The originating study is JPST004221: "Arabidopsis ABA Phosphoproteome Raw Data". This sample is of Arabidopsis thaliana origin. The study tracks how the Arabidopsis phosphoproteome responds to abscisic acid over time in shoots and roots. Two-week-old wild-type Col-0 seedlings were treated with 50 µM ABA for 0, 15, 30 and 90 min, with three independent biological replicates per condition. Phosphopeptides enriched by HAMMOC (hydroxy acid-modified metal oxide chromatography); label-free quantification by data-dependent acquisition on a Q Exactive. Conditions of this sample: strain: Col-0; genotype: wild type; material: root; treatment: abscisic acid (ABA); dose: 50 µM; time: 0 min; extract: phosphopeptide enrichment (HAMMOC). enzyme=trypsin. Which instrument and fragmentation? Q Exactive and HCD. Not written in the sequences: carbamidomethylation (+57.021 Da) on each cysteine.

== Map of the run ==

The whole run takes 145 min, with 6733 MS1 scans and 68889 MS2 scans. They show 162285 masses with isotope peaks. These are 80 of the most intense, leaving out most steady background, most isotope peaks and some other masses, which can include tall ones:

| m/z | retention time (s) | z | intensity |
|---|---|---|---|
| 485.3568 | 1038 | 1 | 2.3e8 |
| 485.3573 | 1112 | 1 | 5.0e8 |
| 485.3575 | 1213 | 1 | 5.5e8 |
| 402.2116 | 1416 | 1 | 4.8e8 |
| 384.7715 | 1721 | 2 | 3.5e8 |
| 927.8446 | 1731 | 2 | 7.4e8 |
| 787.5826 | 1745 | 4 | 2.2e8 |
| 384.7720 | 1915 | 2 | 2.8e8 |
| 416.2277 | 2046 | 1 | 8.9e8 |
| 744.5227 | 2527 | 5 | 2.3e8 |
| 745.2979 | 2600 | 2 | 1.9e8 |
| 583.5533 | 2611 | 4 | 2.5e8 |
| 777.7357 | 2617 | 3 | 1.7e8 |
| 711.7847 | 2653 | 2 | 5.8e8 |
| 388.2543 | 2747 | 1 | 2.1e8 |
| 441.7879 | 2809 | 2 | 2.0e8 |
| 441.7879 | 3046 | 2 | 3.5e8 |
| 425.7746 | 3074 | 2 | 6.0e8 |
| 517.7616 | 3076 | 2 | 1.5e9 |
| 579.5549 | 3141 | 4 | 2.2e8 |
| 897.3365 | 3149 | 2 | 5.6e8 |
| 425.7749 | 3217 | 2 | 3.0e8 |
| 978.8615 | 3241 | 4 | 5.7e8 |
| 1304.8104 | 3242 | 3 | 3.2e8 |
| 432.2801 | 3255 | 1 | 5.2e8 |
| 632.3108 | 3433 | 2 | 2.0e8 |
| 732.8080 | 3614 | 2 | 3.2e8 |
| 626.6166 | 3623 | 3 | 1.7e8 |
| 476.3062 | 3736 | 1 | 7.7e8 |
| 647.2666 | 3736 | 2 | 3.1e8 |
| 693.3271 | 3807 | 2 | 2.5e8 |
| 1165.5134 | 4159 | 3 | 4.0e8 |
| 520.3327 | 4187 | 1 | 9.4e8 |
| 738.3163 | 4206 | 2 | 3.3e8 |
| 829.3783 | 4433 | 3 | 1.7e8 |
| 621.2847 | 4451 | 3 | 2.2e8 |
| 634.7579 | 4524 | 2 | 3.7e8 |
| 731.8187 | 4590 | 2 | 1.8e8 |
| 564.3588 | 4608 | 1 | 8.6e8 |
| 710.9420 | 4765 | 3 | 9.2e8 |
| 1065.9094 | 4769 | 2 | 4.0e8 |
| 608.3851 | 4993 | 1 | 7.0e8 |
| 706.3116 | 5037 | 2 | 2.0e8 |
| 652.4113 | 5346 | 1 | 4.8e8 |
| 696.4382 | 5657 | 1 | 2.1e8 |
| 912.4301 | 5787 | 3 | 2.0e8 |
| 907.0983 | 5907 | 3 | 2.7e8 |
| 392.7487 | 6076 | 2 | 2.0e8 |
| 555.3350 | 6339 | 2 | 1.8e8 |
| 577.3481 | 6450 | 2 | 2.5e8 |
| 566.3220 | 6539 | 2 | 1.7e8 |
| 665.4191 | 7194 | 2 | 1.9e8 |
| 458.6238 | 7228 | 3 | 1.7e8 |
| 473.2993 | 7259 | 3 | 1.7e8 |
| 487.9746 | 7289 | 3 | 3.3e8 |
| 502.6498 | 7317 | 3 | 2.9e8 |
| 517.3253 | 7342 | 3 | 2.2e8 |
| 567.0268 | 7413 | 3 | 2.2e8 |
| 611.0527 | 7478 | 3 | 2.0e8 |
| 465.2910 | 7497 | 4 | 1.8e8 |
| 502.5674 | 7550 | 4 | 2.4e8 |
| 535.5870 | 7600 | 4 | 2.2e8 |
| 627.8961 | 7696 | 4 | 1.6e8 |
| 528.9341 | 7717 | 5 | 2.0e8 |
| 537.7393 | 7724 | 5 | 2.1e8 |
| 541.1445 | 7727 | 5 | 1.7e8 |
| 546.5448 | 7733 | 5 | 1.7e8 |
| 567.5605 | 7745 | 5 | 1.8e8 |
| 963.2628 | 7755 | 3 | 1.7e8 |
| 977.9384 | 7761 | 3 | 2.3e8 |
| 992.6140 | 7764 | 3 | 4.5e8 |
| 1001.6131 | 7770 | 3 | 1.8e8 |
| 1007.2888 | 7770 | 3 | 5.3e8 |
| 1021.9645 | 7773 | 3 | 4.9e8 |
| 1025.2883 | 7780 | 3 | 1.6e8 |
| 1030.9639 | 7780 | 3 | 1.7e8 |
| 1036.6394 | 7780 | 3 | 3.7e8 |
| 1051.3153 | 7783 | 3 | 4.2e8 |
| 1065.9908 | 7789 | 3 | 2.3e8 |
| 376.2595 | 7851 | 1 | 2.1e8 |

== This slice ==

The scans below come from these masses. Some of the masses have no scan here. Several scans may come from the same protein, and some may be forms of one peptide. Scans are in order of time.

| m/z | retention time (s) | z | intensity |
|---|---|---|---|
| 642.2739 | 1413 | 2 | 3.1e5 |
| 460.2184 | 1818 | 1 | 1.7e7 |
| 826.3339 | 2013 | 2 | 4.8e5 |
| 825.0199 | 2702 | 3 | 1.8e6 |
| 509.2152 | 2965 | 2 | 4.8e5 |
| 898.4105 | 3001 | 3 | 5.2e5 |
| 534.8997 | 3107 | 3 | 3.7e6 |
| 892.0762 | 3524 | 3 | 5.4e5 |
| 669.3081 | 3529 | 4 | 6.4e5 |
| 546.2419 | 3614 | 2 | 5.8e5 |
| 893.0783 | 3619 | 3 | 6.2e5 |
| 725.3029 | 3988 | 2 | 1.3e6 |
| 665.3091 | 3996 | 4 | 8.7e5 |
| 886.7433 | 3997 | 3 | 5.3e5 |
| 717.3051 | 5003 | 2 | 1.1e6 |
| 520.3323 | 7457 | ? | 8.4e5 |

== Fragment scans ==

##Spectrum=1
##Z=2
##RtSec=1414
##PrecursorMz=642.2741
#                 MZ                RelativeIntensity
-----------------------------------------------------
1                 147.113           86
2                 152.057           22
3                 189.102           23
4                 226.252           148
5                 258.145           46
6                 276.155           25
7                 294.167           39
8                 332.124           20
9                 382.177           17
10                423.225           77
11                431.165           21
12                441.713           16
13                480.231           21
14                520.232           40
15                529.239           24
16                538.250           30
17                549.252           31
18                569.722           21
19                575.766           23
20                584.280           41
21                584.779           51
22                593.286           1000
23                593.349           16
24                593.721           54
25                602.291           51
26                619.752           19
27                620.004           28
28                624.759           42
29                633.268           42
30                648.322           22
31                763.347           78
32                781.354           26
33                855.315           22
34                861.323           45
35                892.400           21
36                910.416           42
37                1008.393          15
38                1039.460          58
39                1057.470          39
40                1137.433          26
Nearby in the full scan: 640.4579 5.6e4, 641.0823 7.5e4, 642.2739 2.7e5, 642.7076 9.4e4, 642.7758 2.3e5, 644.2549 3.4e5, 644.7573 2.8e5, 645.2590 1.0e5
Annotated peaks: 147.113 (y1 +K), 276.155 (y2 +E), 423.225 (y3 +F), 538.250 (y4 +D), 294.167 (b2 +HR), 480.231 (b4 +GE), 861.323 (b7 +S(ph)VD), 431.165 (b7^2), 1008.393 (b8 +F), 1137.433 (b9 +E), 258.145 (y2-H2O), 892.400 (y8-H3PO4), 549.252 (b5-H3PO4), 648.322 (b6-H3PO4), 763.347 (b7-H3PO4), 382.177 (b7-H3PO4^2), 910.416 (b8-H3PO4), 1039.460 (b9-H3PO4), 593.286 (prec-H3PO4^2), 633.268 (prec-H2O^2)
Peptide matches: {"HRGES(ph)VDFEK": "secure, 99%"}

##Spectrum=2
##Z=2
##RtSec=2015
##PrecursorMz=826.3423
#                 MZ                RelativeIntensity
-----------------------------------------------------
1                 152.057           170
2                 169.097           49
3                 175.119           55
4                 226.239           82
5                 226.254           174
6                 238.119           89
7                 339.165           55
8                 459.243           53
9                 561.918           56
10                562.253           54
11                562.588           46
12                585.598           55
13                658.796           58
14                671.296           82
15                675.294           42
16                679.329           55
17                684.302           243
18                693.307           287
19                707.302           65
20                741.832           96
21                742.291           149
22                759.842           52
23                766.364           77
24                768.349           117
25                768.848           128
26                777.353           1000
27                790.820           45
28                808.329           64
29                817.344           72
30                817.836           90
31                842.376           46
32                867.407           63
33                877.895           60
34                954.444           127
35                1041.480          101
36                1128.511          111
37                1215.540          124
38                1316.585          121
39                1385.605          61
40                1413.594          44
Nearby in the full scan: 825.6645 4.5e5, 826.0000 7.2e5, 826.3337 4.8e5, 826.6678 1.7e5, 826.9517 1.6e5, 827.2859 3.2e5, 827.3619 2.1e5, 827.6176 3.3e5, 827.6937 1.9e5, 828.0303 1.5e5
Annotated peaks: 175.119 (y1 +R), 459.243 (y3 +HF), 679.329 (y5 +GY), 766.364 (y6 +S), 867.407 (y7 +T), 954.444 (y8 +S), 1041.480 (y9 +S), 1128.511 (y10 +S), 1215.540 (y11 +S), 1316.585 (y12 +T), 658.796 (y12^2), 742.291 (y13^2 +S(ph)), 790.820 (y14^2 +P), 169.097 (b2 +AP), 1385.605 (y13-H3PO4), 693.307 (y13-H3PO4^2), 741.832 (y14-H3PO4^2), 238.119 (b3-H3PO4), 339.165 (b4-H3PO4), 777.353 (prec-H3PO4^2), 817.344 (prec-H2O^2), 817.836 (prec-NH3^2)
Peptide matches: {"APS(ph)TSSSSTSGYHFR": "secure, 99%"}

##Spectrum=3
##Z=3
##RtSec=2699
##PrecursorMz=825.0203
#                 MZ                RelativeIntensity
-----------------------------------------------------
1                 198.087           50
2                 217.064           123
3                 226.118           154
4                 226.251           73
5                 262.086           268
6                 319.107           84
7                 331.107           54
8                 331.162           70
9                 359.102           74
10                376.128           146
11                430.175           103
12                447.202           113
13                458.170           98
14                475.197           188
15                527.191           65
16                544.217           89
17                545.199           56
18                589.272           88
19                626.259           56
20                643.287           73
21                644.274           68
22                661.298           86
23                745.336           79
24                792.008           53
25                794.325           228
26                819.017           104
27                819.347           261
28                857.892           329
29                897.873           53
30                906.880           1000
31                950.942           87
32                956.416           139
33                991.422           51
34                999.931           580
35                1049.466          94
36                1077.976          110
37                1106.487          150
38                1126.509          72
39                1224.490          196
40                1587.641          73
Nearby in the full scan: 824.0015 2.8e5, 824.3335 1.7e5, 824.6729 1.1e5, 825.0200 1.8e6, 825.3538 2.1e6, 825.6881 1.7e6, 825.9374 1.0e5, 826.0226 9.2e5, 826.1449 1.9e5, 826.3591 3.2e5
Annotated peaks: 331.162 (y3 +PQS), 1224.490 (y10), 1587.641 (y13 +PEH), 794.325 (y13^2), 906.880 (y15^2 +PQ), 956.416 (y16^2 +V), 999.931 (y17^2 +S), 1049.466 (y18^2 +V), 1077.976 (y19^2 +G), 1106.487 (y20^2 +G), 262.086 (b2 +M(ox)N), 319.107 (b3 +G), 376.128 (b4 +G), 475.197 (b5 +V), 661.298 (b7 +SV), 1126.509 (y10-H3PO4), 745.336 (y13-H3PO4^2), 857.892 (y15-H3PO4^2), 897.873 (y15-H2O^2), 950.942 (y17-H3PO4^2), 991.422 (y17-NH3^2), 198.087 (b2-CH4SO), 359.102 (b4-NH3), 458.170 (b5-NH3), 544.217 (b6-H2O), 545.199 (b6-NH3), 643.287 (b7-H2O), 644.274 (b7-NH3), 447.202 (a5), 819.017 (prec-H2O^3), 819.347 (prec-NH3^3), 226.118 (internal-PQ), 589.272 (internal-PQPEH)
Peptide matches: {"M(ox)NGGVSVPQPEHPETDQRS(ph)PQS": "favoured, 80%", "M(ox)NGGVSVPQPEHPET(ph)DQRSPQS": "outside chance, 10%"}

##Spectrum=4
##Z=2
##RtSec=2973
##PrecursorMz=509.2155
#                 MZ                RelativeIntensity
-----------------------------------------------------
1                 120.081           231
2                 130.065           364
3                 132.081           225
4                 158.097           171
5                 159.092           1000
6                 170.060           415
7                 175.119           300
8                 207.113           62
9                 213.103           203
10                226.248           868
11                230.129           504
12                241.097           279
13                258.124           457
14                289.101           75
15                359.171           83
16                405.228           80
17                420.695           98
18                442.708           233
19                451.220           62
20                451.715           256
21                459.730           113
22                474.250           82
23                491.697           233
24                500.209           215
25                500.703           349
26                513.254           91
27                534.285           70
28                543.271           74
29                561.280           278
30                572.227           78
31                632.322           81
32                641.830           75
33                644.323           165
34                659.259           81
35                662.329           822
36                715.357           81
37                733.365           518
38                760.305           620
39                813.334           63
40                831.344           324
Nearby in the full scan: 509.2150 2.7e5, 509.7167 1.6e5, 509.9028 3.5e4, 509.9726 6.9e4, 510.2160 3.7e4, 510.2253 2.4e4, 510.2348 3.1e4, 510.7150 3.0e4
Annotated peaks: 175.119 (y1 +R), 405.228 (y3 +MV), 572.227 (y4 +S(ph)), 659.259 (y5 +S), 760.305 (y6 +T), 831.344 (y7 +A), 258.124 (b2 +WA), 359.171 (b3 +T), 474.250 (y4-H3PO4), 561.280 (y5-H3PO4), 662.329 (y6-H3PO4), 733.365 (y7-H3PO4), 813.334 (y7-H2O), 230.129 (a2), 500.209 (prec-H2O^2), 500.703 (prec-NH3^2), 159.092 (immonium W)
Peptide matches: {"WATSS(ph)MVR": "secure, 98%"}

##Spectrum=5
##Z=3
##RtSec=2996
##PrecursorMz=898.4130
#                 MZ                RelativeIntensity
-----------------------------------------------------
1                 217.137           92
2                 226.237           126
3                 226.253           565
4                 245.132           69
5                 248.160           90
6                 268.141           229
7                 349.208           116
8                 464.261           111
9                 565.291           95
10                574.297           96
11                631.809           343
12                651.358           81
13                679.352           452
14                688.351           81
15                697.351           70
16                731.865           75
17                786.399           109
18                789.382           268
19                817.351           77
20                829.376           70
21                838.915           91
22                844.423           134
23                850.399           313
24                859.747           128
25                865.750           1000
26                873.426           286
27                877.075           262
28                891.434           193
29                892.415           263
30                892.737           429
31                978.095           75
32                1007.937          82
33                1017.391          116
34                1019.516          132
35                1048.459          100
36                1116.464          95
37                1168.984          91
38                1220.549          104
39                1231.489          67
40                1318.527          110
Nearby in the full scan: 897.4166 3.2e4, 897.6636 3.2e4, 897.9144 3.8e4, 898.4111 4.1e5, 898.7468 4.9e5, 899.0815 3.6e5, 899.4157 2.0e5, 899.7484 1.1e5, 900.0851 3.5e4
Annotated peaks: 248.160 (y2 +TK), 349.208 (y3 +T), 850.399 (y7), 1017.391 (y8 +S(ph)), 1116.464 (y9 +V), 1231.489 (y10 +D), 1318.527 (y11 +S), 1007.937 (y17^2), 268.141 (b2 +(pyro)-QR), 464.261 (b4 +PV), 679.352 (b6 +SQ), 891.434 (b8 +PD), 574.297 (b10^2 +KQ), 631.809 (b11^2 +D), 688.351 (b12^2 +L), 731.865 (b13^2 +S), 789.382 (b14^2 +D), 838.915 (b15^2 +V), 786.399 (y7-CH4SO), 1220.549 (y11-H3PO4), 873.426 (b8-H2O), 565.291 (b10-H2O^2), 651.358 (a6), 865.750 (prec-H3PO4^3), 877.075 (prec-CH4SO^3), 892.737 (prec-NH3^3), 697.351 (internal-PDKQDL)
Peptide matches: {"(pyro)-QRPVSQPDKQDLSDVS(ph)PM(ox)QETTK": "secure, 99%"}

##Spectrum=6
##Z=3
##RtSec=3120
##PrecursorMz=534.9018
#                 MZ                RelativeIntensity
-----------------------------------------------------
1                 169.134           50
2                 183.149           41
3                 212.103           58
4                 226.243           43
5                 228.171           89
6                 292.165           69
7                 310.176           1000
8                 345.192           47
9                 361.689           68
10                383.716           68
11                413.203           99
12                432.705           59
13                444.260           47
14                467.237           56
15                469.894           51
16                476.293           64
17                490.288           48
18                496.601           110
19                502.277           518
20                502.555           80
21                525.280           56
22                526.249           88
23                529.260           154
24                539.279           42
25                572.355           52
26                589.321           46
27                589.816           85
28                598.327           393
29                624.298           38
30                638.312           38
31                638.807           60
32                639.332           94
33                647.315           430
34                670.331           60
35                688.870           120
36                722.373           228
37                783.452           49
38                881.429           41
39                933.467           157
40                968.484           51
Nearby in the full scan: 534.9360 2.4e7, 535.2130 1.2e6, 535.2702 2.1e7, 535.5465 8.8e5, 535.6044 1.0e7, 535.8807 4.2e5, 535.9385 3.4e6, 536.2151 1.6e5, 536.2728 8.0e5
Annotated peaks: none
Peptide matches: not identified

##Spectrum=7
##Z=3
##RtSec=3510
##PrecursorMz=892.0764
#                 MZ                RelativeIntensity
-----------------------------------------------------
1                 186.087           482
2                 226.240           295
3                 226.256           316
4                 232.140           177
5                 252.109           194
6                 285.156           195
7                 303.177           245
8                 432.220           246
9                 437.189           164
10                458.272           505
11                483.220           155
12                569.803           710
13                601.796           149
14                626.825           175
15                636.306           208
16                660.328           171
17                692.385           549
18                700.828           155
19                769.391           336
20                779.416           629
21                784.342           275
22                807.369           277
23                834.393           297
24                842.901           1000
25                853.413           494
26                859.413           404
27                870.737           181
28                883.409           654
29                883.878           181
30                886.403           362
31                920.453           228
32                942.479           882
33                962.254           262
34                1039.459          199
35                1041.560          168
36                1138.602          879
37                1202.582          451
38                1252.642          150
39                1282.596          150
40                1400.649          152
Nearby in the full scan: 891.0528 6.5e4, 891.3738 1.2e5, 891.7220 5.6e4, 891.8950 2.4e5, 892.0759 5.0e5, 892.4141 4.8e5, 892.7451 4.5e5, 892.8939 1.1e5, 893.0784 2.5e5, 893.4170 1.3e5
Annotated peaks: 458.272 (y4), 692.385 (y6 +PH), 779.416 (y7 +S), 942.479 (y8 +Y), 1138.602 (y10 +PV), 569.803 (y10^2), 1252.642 (y11 +N), 626.825 (y11^2), 769.391 (y14^2 +PST), 252.109 (b3 +GGH), 437.189 (b5 +NA), 784.342 (b8 +SM(ox)I), 883.409 (b9 +V), 1039.459 (b11-H3PO4), 859.413 (prec-H3PO4^3), 870.737 (prec-CH4SO^3), 886.403 (prec-NH3^3), 186.087 (internal-NA)
Peptide matches: {"GGHNASM(ox)IVSS(ph)PSTNPVYSPHPSVR": "favoured, 80%", "GGHNASM(ox)IVS(ph)SPSTNPVYSPHPSVR": "outside chance, 15%"}

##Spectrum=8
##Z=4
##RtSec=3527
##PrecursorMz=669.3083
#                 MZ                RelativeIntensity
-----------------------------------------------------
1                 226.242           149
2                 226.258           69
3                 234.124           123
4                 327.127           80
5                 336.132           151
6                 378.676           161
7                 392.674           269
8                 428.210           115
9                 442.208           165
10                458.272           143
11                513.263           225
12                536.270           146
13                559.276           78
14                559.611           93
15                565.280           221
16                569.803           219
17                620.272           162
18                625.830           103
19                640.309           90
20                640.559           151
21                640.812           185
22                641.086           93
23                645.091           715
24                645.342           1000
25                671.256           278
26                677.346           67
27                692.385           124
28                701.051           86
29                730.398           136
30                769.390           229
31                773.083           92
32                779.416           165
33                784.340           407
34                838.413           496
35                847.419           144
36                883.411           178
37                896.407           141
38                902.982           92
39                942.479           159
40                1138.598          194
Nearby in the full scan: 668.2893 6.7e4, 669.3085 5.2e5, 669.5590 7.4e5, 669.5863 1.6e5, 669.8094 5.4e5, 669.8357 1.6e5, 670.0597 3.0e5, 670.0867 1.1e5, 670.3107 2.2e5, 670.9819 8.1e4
Annotated peaks: 458.272 (y4), 692.385 (y6 +PH), 779.416 (y7 +S), 942.479 (y8 +Y), 1138.598 (y10 +PV), 569.803 (y10^2), 677.346 (y12^2 +TN), 769.390 (y14^2 +PS), 513.263 (y14^3), 896.407 (y16^2 +SS(ph)), 671.256 (b7), 336.132 (b7^2), 784.340 (b8 +I), 392.674 (b8^2), 883.411 (b9 +V), 442.208 (b9^2), 847.419 (y16-H3PO4^2), 327.127 (b7-H2O^2)
Peptide matches: {"GGHNASM(ox)IVSS(ph)PSTNPVYSPHPSVR": "favoured, 80%", "GGHNASM(ox)IVS(ph)SPSTNPVYSPHPSVR": "outside chance, 10%"}

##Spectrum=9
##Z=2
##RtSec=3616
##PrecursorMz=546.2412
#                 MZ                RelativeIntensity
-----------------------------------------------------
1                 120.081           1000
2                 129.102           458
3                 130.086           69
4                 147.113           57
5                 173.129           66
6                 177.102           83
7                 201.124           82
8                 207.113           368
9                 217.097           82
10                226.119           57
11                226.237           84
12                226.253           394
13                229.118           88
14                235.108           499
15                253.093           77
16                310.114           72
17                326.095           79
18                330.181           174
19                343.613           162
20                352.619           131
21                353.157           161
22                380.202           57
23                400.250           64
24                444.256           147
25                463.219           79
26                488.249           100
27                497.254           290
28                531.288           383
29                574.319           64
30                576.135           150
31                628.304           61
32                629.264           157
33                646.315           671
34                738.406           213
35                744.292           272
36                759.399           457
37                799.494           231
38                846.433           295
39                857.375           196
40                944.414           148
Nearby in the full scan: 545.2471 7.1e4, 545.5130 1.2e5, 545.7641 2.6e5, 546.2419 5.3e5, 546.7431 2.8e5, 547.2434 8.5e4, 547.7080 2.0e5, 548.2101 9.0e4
Annotated peaks: 629.264 (y5), 744.292 (y6 +D), 857.375 (y7 +I), 944.414 (y8 +S), 235.108 (b2 +FS), 463.219 (b4 +ID), 444.256 (y4-H3PO4), 531.288 (y5-H3PO4), 646.315 (y6-H3PO4), 759.399 (y7-H3PO4), 380.202 (y7-H3PO4^2), 846.433 (y8-H3PO4), 217.097 (b2-H2O), 330.181 (b3-H2O), 207.113 (a2), 497.254 (prec-H3PO4^2), 173.129 (internal-SI-CO), 201.124 (internal-SI), 229.118 (internal-ID), 120.081 (immonium F)
Peptide matches: {"FSIDSSIS(ph)R": "uncertain, 50%", "FSIDSS(ph)ISR": "uncertain, 45%"}

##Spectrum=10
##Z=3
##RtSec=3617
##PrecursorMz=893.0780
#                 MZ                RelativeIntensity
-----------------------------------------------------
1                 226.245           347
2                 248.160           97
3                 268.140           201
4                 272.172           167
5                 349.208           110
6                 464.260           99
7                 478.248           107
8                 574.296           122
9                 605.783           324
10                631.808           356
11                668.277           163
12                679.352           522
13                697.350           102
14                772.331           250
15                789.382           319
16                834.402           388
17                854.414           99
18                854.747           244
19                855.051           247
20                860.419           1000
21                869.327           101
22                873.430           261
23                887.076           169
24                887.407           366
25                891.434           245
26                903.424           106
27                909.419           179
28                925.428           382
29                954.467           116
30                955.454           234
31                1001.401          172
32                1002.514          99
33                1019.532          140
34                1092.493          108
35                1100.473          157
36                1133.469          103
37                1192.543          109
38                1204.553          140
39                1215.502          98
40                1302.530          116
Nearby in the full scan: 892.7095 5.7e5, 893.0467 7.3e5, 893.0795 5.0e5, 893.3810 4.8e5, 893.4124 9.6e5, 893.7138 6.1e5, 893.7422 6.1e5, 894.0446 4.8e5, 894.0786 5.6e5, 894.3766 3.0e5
Against scan 5, this peptide measures about 16.01 Da lighter. The peaks in common include that scan's b4, b6, b8, b10^2, b11^2, b14^2, y2 and y3. Shifted by that mass: that scan's y7 to 834.402, y8 to 1001.401, y9 to 1100.473, y10 to 1215.502, y11 to 1302.530.
Annotated peaks: 248.160 (y2 +TK), 349.208 (y3 +T), 478.248 (y4 +E), 834.402 (y7 +PMQ), 1001.401 (y8 +S(ph)), 1100.473 (y9 +V), 1215.502 (y10 +D), 1302.530 (y11 +S), 268.140 (b2 +(pyro)-QR), 464.260 (b4 +PV), 679.352 (b6 +SQ), 891.434 (b8 +PD), 1019.532 (b9 +K), 574.296 (b10^2 +Q), 631.808 (b11^2 +D), 789.382 (b14^2 +LSD), 903.424 (y8-H3PO4), 1204.553 (y11-H3PO4), 873.430 (b8-H2O), 860.419 (prec-H3PO4^3), 887.076 (prec-H2O^3), 887.407 (prec-NH3^3), 697.350 (internal-PDKQDL)
Peptide matches: {"(pyro)-QRPVSQPDKQDLSDVS(ph)PMQETTK": "secure, 99%"}

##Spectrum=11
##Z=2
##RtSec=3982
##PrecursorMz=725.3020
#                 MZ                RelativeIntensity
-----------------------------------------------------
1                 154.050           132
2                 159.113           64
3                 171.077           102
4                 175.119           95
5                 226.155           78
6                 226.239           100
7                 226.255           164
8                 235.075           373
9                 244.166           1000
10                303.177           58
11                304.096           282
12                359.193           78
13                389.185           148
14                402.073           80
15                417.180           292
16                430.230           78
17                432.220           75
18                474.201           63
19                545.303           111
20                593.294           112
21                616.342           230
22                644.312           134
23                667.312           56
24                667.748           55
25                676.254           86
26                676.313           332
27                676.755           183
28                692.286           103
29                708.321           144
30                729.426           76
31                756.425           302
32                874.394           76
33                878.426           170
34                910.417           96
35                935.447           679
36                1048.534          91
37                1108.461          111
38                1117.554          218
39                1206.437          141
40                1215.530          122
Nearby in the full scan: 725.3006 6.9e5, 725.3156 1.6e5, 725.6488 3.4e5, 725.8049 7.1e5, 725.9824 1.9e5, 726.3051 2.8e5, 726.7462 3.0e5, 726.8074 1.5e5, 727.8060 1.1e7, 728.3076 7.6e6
Annotated peaks: 244.166 (y2 +PK), 359.193 (y3 +D), 430.230 (y4 +A), 593.294 (y5 +Y), 708.321 (y6 +D), 878.426 (y8 +GL), 935.447 (y9 +G), 1048.534 (y10 +L), 1215.530 (y11 +S(ph)), 235.075 (b2 +SM(ox)), 402.073 (b3 +S(ph)), 1206.437 (b11), 226.155 (y2-H2O), 1117.554 (y11-H3PO4), 171.077 (b2-CH4SO), 304.096 (b3-H3PO4), 417.180 (b4-H3PO4), 474.201 (b5-H3PO4), 644.312 (b7-H3PO4), 1108.461 (b11-H3PO4), 676.313 (prec-H3PO4^2)
Peptide matches: {"SM(ox)S(ph)LGGLDYADPK": "secure, 99%"}

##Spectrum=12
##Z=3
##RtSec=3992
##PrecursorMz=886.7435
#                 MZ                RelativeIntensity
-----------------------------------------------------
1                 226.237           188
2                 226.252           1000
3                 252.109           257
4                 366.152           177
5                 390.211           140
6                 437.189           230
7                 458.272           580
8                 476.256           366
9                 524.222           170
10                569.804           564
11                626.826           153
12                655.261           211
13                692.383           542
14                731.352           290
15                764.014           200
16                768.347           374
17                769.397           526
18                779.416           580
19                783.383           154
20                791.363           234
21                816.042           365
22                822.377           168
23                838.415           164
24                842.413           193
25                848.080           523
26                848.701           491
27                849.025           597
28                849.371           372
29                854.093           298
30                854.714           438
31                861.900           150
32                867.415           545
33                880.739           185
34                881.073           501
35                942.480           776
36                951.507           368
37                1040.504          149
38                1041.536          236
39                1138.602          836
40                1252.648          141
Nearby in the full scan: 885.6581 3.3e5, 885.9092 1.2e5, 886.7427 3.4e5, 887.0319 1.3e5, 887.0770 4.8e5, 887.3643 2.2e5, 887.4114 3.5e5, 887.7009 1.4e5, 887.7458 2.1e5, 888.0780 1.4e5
Annotated peaks: 458.272 (y4), 692.383 (y6 +PH), 779.416 (y7 +S), 390.211 (y7^2), 942.480 (y8 +Y), 1138.602 (y10 +PV), 569.804 (y10^2), 1252.648 (y11 +N), 626.826 (y11^2), 769.397 (y14^2 +PST), 252.109 (b3 +GGH), 366.152 (b4 +N), 437.189 (b5 +A), 524.222 (b6 +S), 655.261 (b7 +M), 768.347 (b8 +I), 867.415 (b9 +V), 880.739 (prec-H2O^3), 881.073 (prec-NH3^3)
Peptide matches: {"GGHNASMIVSS(ph)PSTNPVYSPHPSVR": "favoured, 80%", "GGHNASMIVS(ph)SPSTNPVYSPHPSVR": "outside chance, 15%"}

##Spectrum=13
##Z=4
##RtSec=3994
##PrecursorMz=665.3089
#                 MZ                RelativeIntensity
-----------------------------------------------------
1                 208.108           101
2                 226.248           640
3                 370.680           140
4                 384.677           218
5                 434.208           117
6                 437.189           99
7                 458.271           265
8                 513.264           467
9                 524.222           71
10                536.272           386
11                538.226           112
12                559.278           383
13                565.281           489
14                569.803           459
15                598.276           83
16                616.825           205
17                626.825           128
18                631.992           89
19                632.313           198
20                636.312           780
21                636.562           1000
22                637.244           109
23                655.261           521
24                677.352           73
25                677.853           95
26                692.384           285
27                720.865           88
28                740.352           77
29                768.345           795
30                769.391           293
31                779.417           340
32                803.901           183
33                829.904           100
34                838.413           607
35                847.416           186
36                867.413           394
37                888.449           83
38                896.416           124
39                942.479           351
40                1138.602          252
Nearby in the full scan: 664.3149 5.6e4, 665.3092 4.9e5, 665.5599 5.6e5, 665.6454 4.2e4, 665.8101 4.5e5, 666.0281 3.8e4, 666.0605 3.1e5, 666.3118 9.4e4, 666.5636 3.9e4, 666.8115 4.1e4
Annotated peaks: 458.271 (y4), 692.384 (y6 +PH), 779.417 (y7 +S), 942.479 (y8 +Y), 1138.602 (y10 +PV), 569.803 (y10^2), 626.825 (y11^2 +N), 677.352 (y12^2 +T), 720.865 (y13^2 +S), 769.391 (y14^2 +P), 513.264 (y14^3), 437.189 (b5), 524.222 (b6 +S), 655.261 (b7 +M), 768.345 (b8 +I), 384.677 (b8^2), 867.413 (b9 +V), 434.208 (b9^2), 803.901 (y15-H3PO4^2), 847.416 (y16-H3PO4^2), 740.352 (a8), 677.853 (y12^2 13C)
Peptide matches: {"GGHNASMIVSS(ph)PSTNPVYSPHPSVR": "secure, 98%"}

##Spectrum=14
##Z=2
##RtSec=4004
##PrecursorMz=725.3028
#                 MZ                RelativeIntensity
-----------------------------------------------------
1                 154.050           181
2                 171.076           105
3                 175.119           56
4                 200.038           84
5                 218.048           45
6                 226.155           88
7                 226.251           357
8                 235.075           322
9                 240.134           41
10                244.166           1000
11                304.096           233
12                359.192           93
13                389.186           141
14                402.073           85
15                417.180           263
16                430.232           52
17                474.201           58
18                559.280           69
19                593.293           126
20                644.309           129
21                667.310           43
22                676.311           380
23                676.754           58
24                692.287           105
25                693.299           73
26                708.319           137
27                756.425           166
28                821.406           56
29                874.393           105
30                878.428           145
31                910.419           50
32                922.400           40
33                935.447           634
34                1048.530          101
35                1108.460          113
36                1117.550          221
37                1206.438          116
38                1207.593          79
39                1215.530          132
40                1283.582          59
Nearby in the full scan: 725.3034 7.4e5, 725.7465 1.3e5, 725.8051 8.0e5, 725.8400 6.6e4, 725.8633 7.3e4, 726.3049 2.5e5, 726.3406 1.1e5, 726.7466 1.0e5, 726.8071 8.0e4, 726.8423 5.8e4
Same precursor as scan 11 and at about the same time. Shared peaks include that scan's y3, y4, y5, y6, y8, y9, y10 and y11.
Annotated peaks: 244.166 (y2 +PK), 359.192 (y3 +D), 430.232 (y4 +A), 593.293 (y5 +Y), 708.319 (y6 +D), 821.406 (y7 +L), 878.428 (y8 +G), 935.447 (y9 +G), 1048.530 (y10 +L), 1215.530 (y11 +S(ph)), 235.075 (b2 +SM(ox)), 402.073 (b3 +S(ph)), 1206.438 (b11), 226.155 (y2-H2O), 1117.550 (y11-H3PO4), 559.280 (y11-H3PO4^2), 171.076 (b2-CH4SO), 304.096 (b3-H3PO4), 417.180 (b4-H3PO4), 474.201 (b5-H3PO4), 644.309 (b7-H3PO4), 922.400 (b9-H3PO4), 1108.460 (b11-H3PO4), 676.311 (prec-H3PO4^2), 693.299 (prec-CH4SO^2)
Peptide matches: {"SM(ox)S(ph)LGGLDYADPK": "secure, 99%"}

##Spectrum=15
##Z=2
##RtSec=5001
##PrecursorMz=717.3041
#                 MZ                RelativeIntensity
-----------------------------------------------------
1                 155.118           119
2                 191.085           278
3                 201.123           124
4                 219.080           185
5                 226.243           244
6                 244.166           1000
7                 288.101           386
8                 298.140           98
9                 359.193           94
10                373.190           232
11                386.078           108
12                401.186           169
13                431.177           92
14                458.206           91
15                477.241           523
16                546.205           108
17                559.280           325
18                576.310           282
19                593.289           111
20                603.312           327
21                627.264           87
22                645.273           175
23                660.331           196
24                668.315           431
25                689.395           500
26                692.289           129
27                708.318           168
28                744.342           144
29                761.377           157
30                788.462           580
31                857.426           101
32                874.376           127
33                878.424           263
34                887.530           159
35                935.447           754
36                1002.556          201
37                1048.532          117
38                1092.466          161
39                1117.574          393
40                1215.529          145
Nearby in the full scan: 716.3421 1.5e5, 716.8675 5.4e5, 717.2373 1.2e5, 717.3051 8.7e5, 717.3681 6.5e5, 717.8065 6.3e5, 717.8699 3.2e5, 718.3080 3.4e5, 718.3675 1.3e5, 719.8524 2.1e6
Against scan 11, this peptide measures about 16.00 Da lighter. Shared peaks include scan 11's y2, y3, y5, y6, y8, y9, y10 and y11. Moved by the same mass: that scan's b2 to 219.080, b3 to 386.078.
Annotated peaks: 244.166 (y2 +PK), 359.193 (y3 +D), 593.289 (y5 +YA), 708.318 (y6 +D), 878.424 (y8 +GL), 935.447 (y9 +G), 1048.532 (y10 +L), 1215.529 (y11 +S(ph)), 219.080 (b2 +SM), 386.078 (b3 +S(ph)), 559.280 (y11-H3PO4^2), 288.101 (b3-H3PO4), 401.186 (b4-H3PO4), 458.206 (b5-H3PO4), 1092.466 (b11-H3PO4), 191.085 (a2), 668.315 (prec-H3PO4^2)
Peptide matches: {"SMS(ph)LGGLDYADPK": "secure, 99%"}

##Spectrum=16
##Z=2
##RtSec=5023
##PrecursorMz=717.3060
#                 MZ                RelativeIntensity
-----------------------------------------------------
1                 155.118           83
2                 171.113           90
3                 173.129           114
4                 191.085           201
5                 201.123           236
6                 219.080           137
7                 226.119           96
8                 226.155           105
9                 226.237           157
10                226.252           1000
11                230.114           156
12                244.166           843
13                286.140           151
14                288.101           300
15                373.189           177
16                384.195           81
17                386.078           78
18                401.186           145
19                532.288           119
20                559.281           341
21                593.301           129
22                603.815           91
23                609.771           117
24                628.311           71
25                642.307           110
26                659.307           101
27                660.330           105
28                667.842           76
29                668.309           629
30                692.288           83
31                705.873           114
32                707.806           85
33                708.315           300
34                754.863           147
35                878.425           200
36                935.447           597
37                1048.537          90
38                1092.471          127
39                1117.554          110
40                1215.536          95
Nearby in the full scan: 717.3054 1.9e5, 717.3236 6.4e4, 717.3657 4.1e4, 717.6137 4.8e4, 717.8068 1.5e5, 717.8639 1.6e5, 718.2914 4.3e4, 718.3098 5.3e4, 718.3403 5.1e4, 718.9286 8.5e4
Same precursor as scan 15 and at about the same time. Shared peaks include scan 15's b3, y2, y5, y6, y8, y9, y10 and y11.
Annotated peaks: 244.166 (y2 +PK), 593.301 (y5 +YAD), 708.315 (y6 +D), 878.425 (y8 +GL), 935.447 (y9 +G), 1048.537 (y10 +L), 1215.536 (y11 +S(ph)), 219.080 (b2 +SM), 386.078 (b3 +S(ph)), 226.155 (y2-H2O), 1117.554 (y11-H3PO4), 559.281 (y11-H3PO4^2), 288.101 (b3-H3PO4), 401.186 (b4-H3PO4), 628.311 (b7-H3PO4), 1092.471 (b11-H3PO4), 191.085 (a2), 668.309 (prec-H3PO4^2), 171.113 (internal-LG), 286.140 (internal-GLD)
Peptide matches: {"SMS(ph)LGGLDYADPK": "secure, 99%"}

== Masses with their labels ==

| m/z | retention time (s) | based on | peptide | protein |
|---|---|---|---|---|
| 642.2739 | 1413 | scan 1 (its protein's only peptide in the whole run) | HRGES(ph)VDFEK | WIP1 (rests on one peptide) |
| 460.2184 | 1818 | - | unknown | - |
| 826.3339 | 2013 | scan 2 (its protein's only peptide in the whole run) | APS(ph)TSSSSTSGYHFR | U-box domain-containing protein (A0A384KFK9) (rests on one peptide) |
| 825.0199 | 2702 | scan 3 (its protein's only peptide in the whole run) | M(ox)NGGVSVPQPEHPETDQRS(ph)PQS (site uncertain) | DR1 (rests on one peptide) |
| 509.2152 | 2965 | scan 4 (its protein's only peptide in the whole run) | WATSS(ph)MVR | Nucleoporin protein Ndc1-Nup protein (Q8LAF4) (rests on one peptide) |
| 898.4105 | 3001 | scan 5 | (pyro)-QRPVSQPDKQDLSDVS(ph)PM(ox)QETTK | HAC1 |
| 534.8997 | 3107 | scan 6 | unknown | - |
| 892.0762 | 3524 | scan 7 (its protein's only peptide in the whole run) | GGHNASM(ox)IVSS(ph)PSTNPVYSPHPSVR (site uncertain) | Uncharacterized protein (A0A5S9WZ03) (rests on one peptide) |
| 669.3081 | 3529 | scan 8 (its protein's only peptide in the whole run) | GGHNASM(ox)IVSS(ph)PSTNPVYSPHPSVR (site uncertain) | Uncharacterized protein (A0A5S9WZ03) (rests on one peptide) |
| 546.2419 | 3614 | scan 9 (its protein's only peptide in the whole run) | FSIDSSIS(ph)R (site uncertain) | LARP1B (rests on one peptide) |
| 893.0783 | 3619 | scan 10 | (pyro)-QRPVSQPDKQDLSDVS(ph)PMQETTK | HAC1 |
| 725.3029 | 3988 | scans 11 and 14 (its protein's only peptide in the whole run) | SM(ox)S(ph)LGGLDYADPK | MUR4 (rests on one peptide) |
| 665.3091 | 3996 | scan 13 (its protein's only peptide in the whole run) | GGHNASMIVSS(ph)PSTNPVYSPHPSVR | Uncharacterized protein (A0A5S9WZ03) (rests on one peptide) |
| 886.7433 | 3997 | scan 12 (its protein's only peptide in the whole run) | GGHNASMIVSS(ph)PSTNPVYSPHPSVR (site uncertain) | Uncharacterized protein (A0A5S9WZ03) (rests on one peptide) |
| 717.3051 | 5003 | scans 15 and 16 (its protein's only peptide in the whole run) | SMS(ph)LGGLDYADPK | MUR4 (rests on one peptide) |
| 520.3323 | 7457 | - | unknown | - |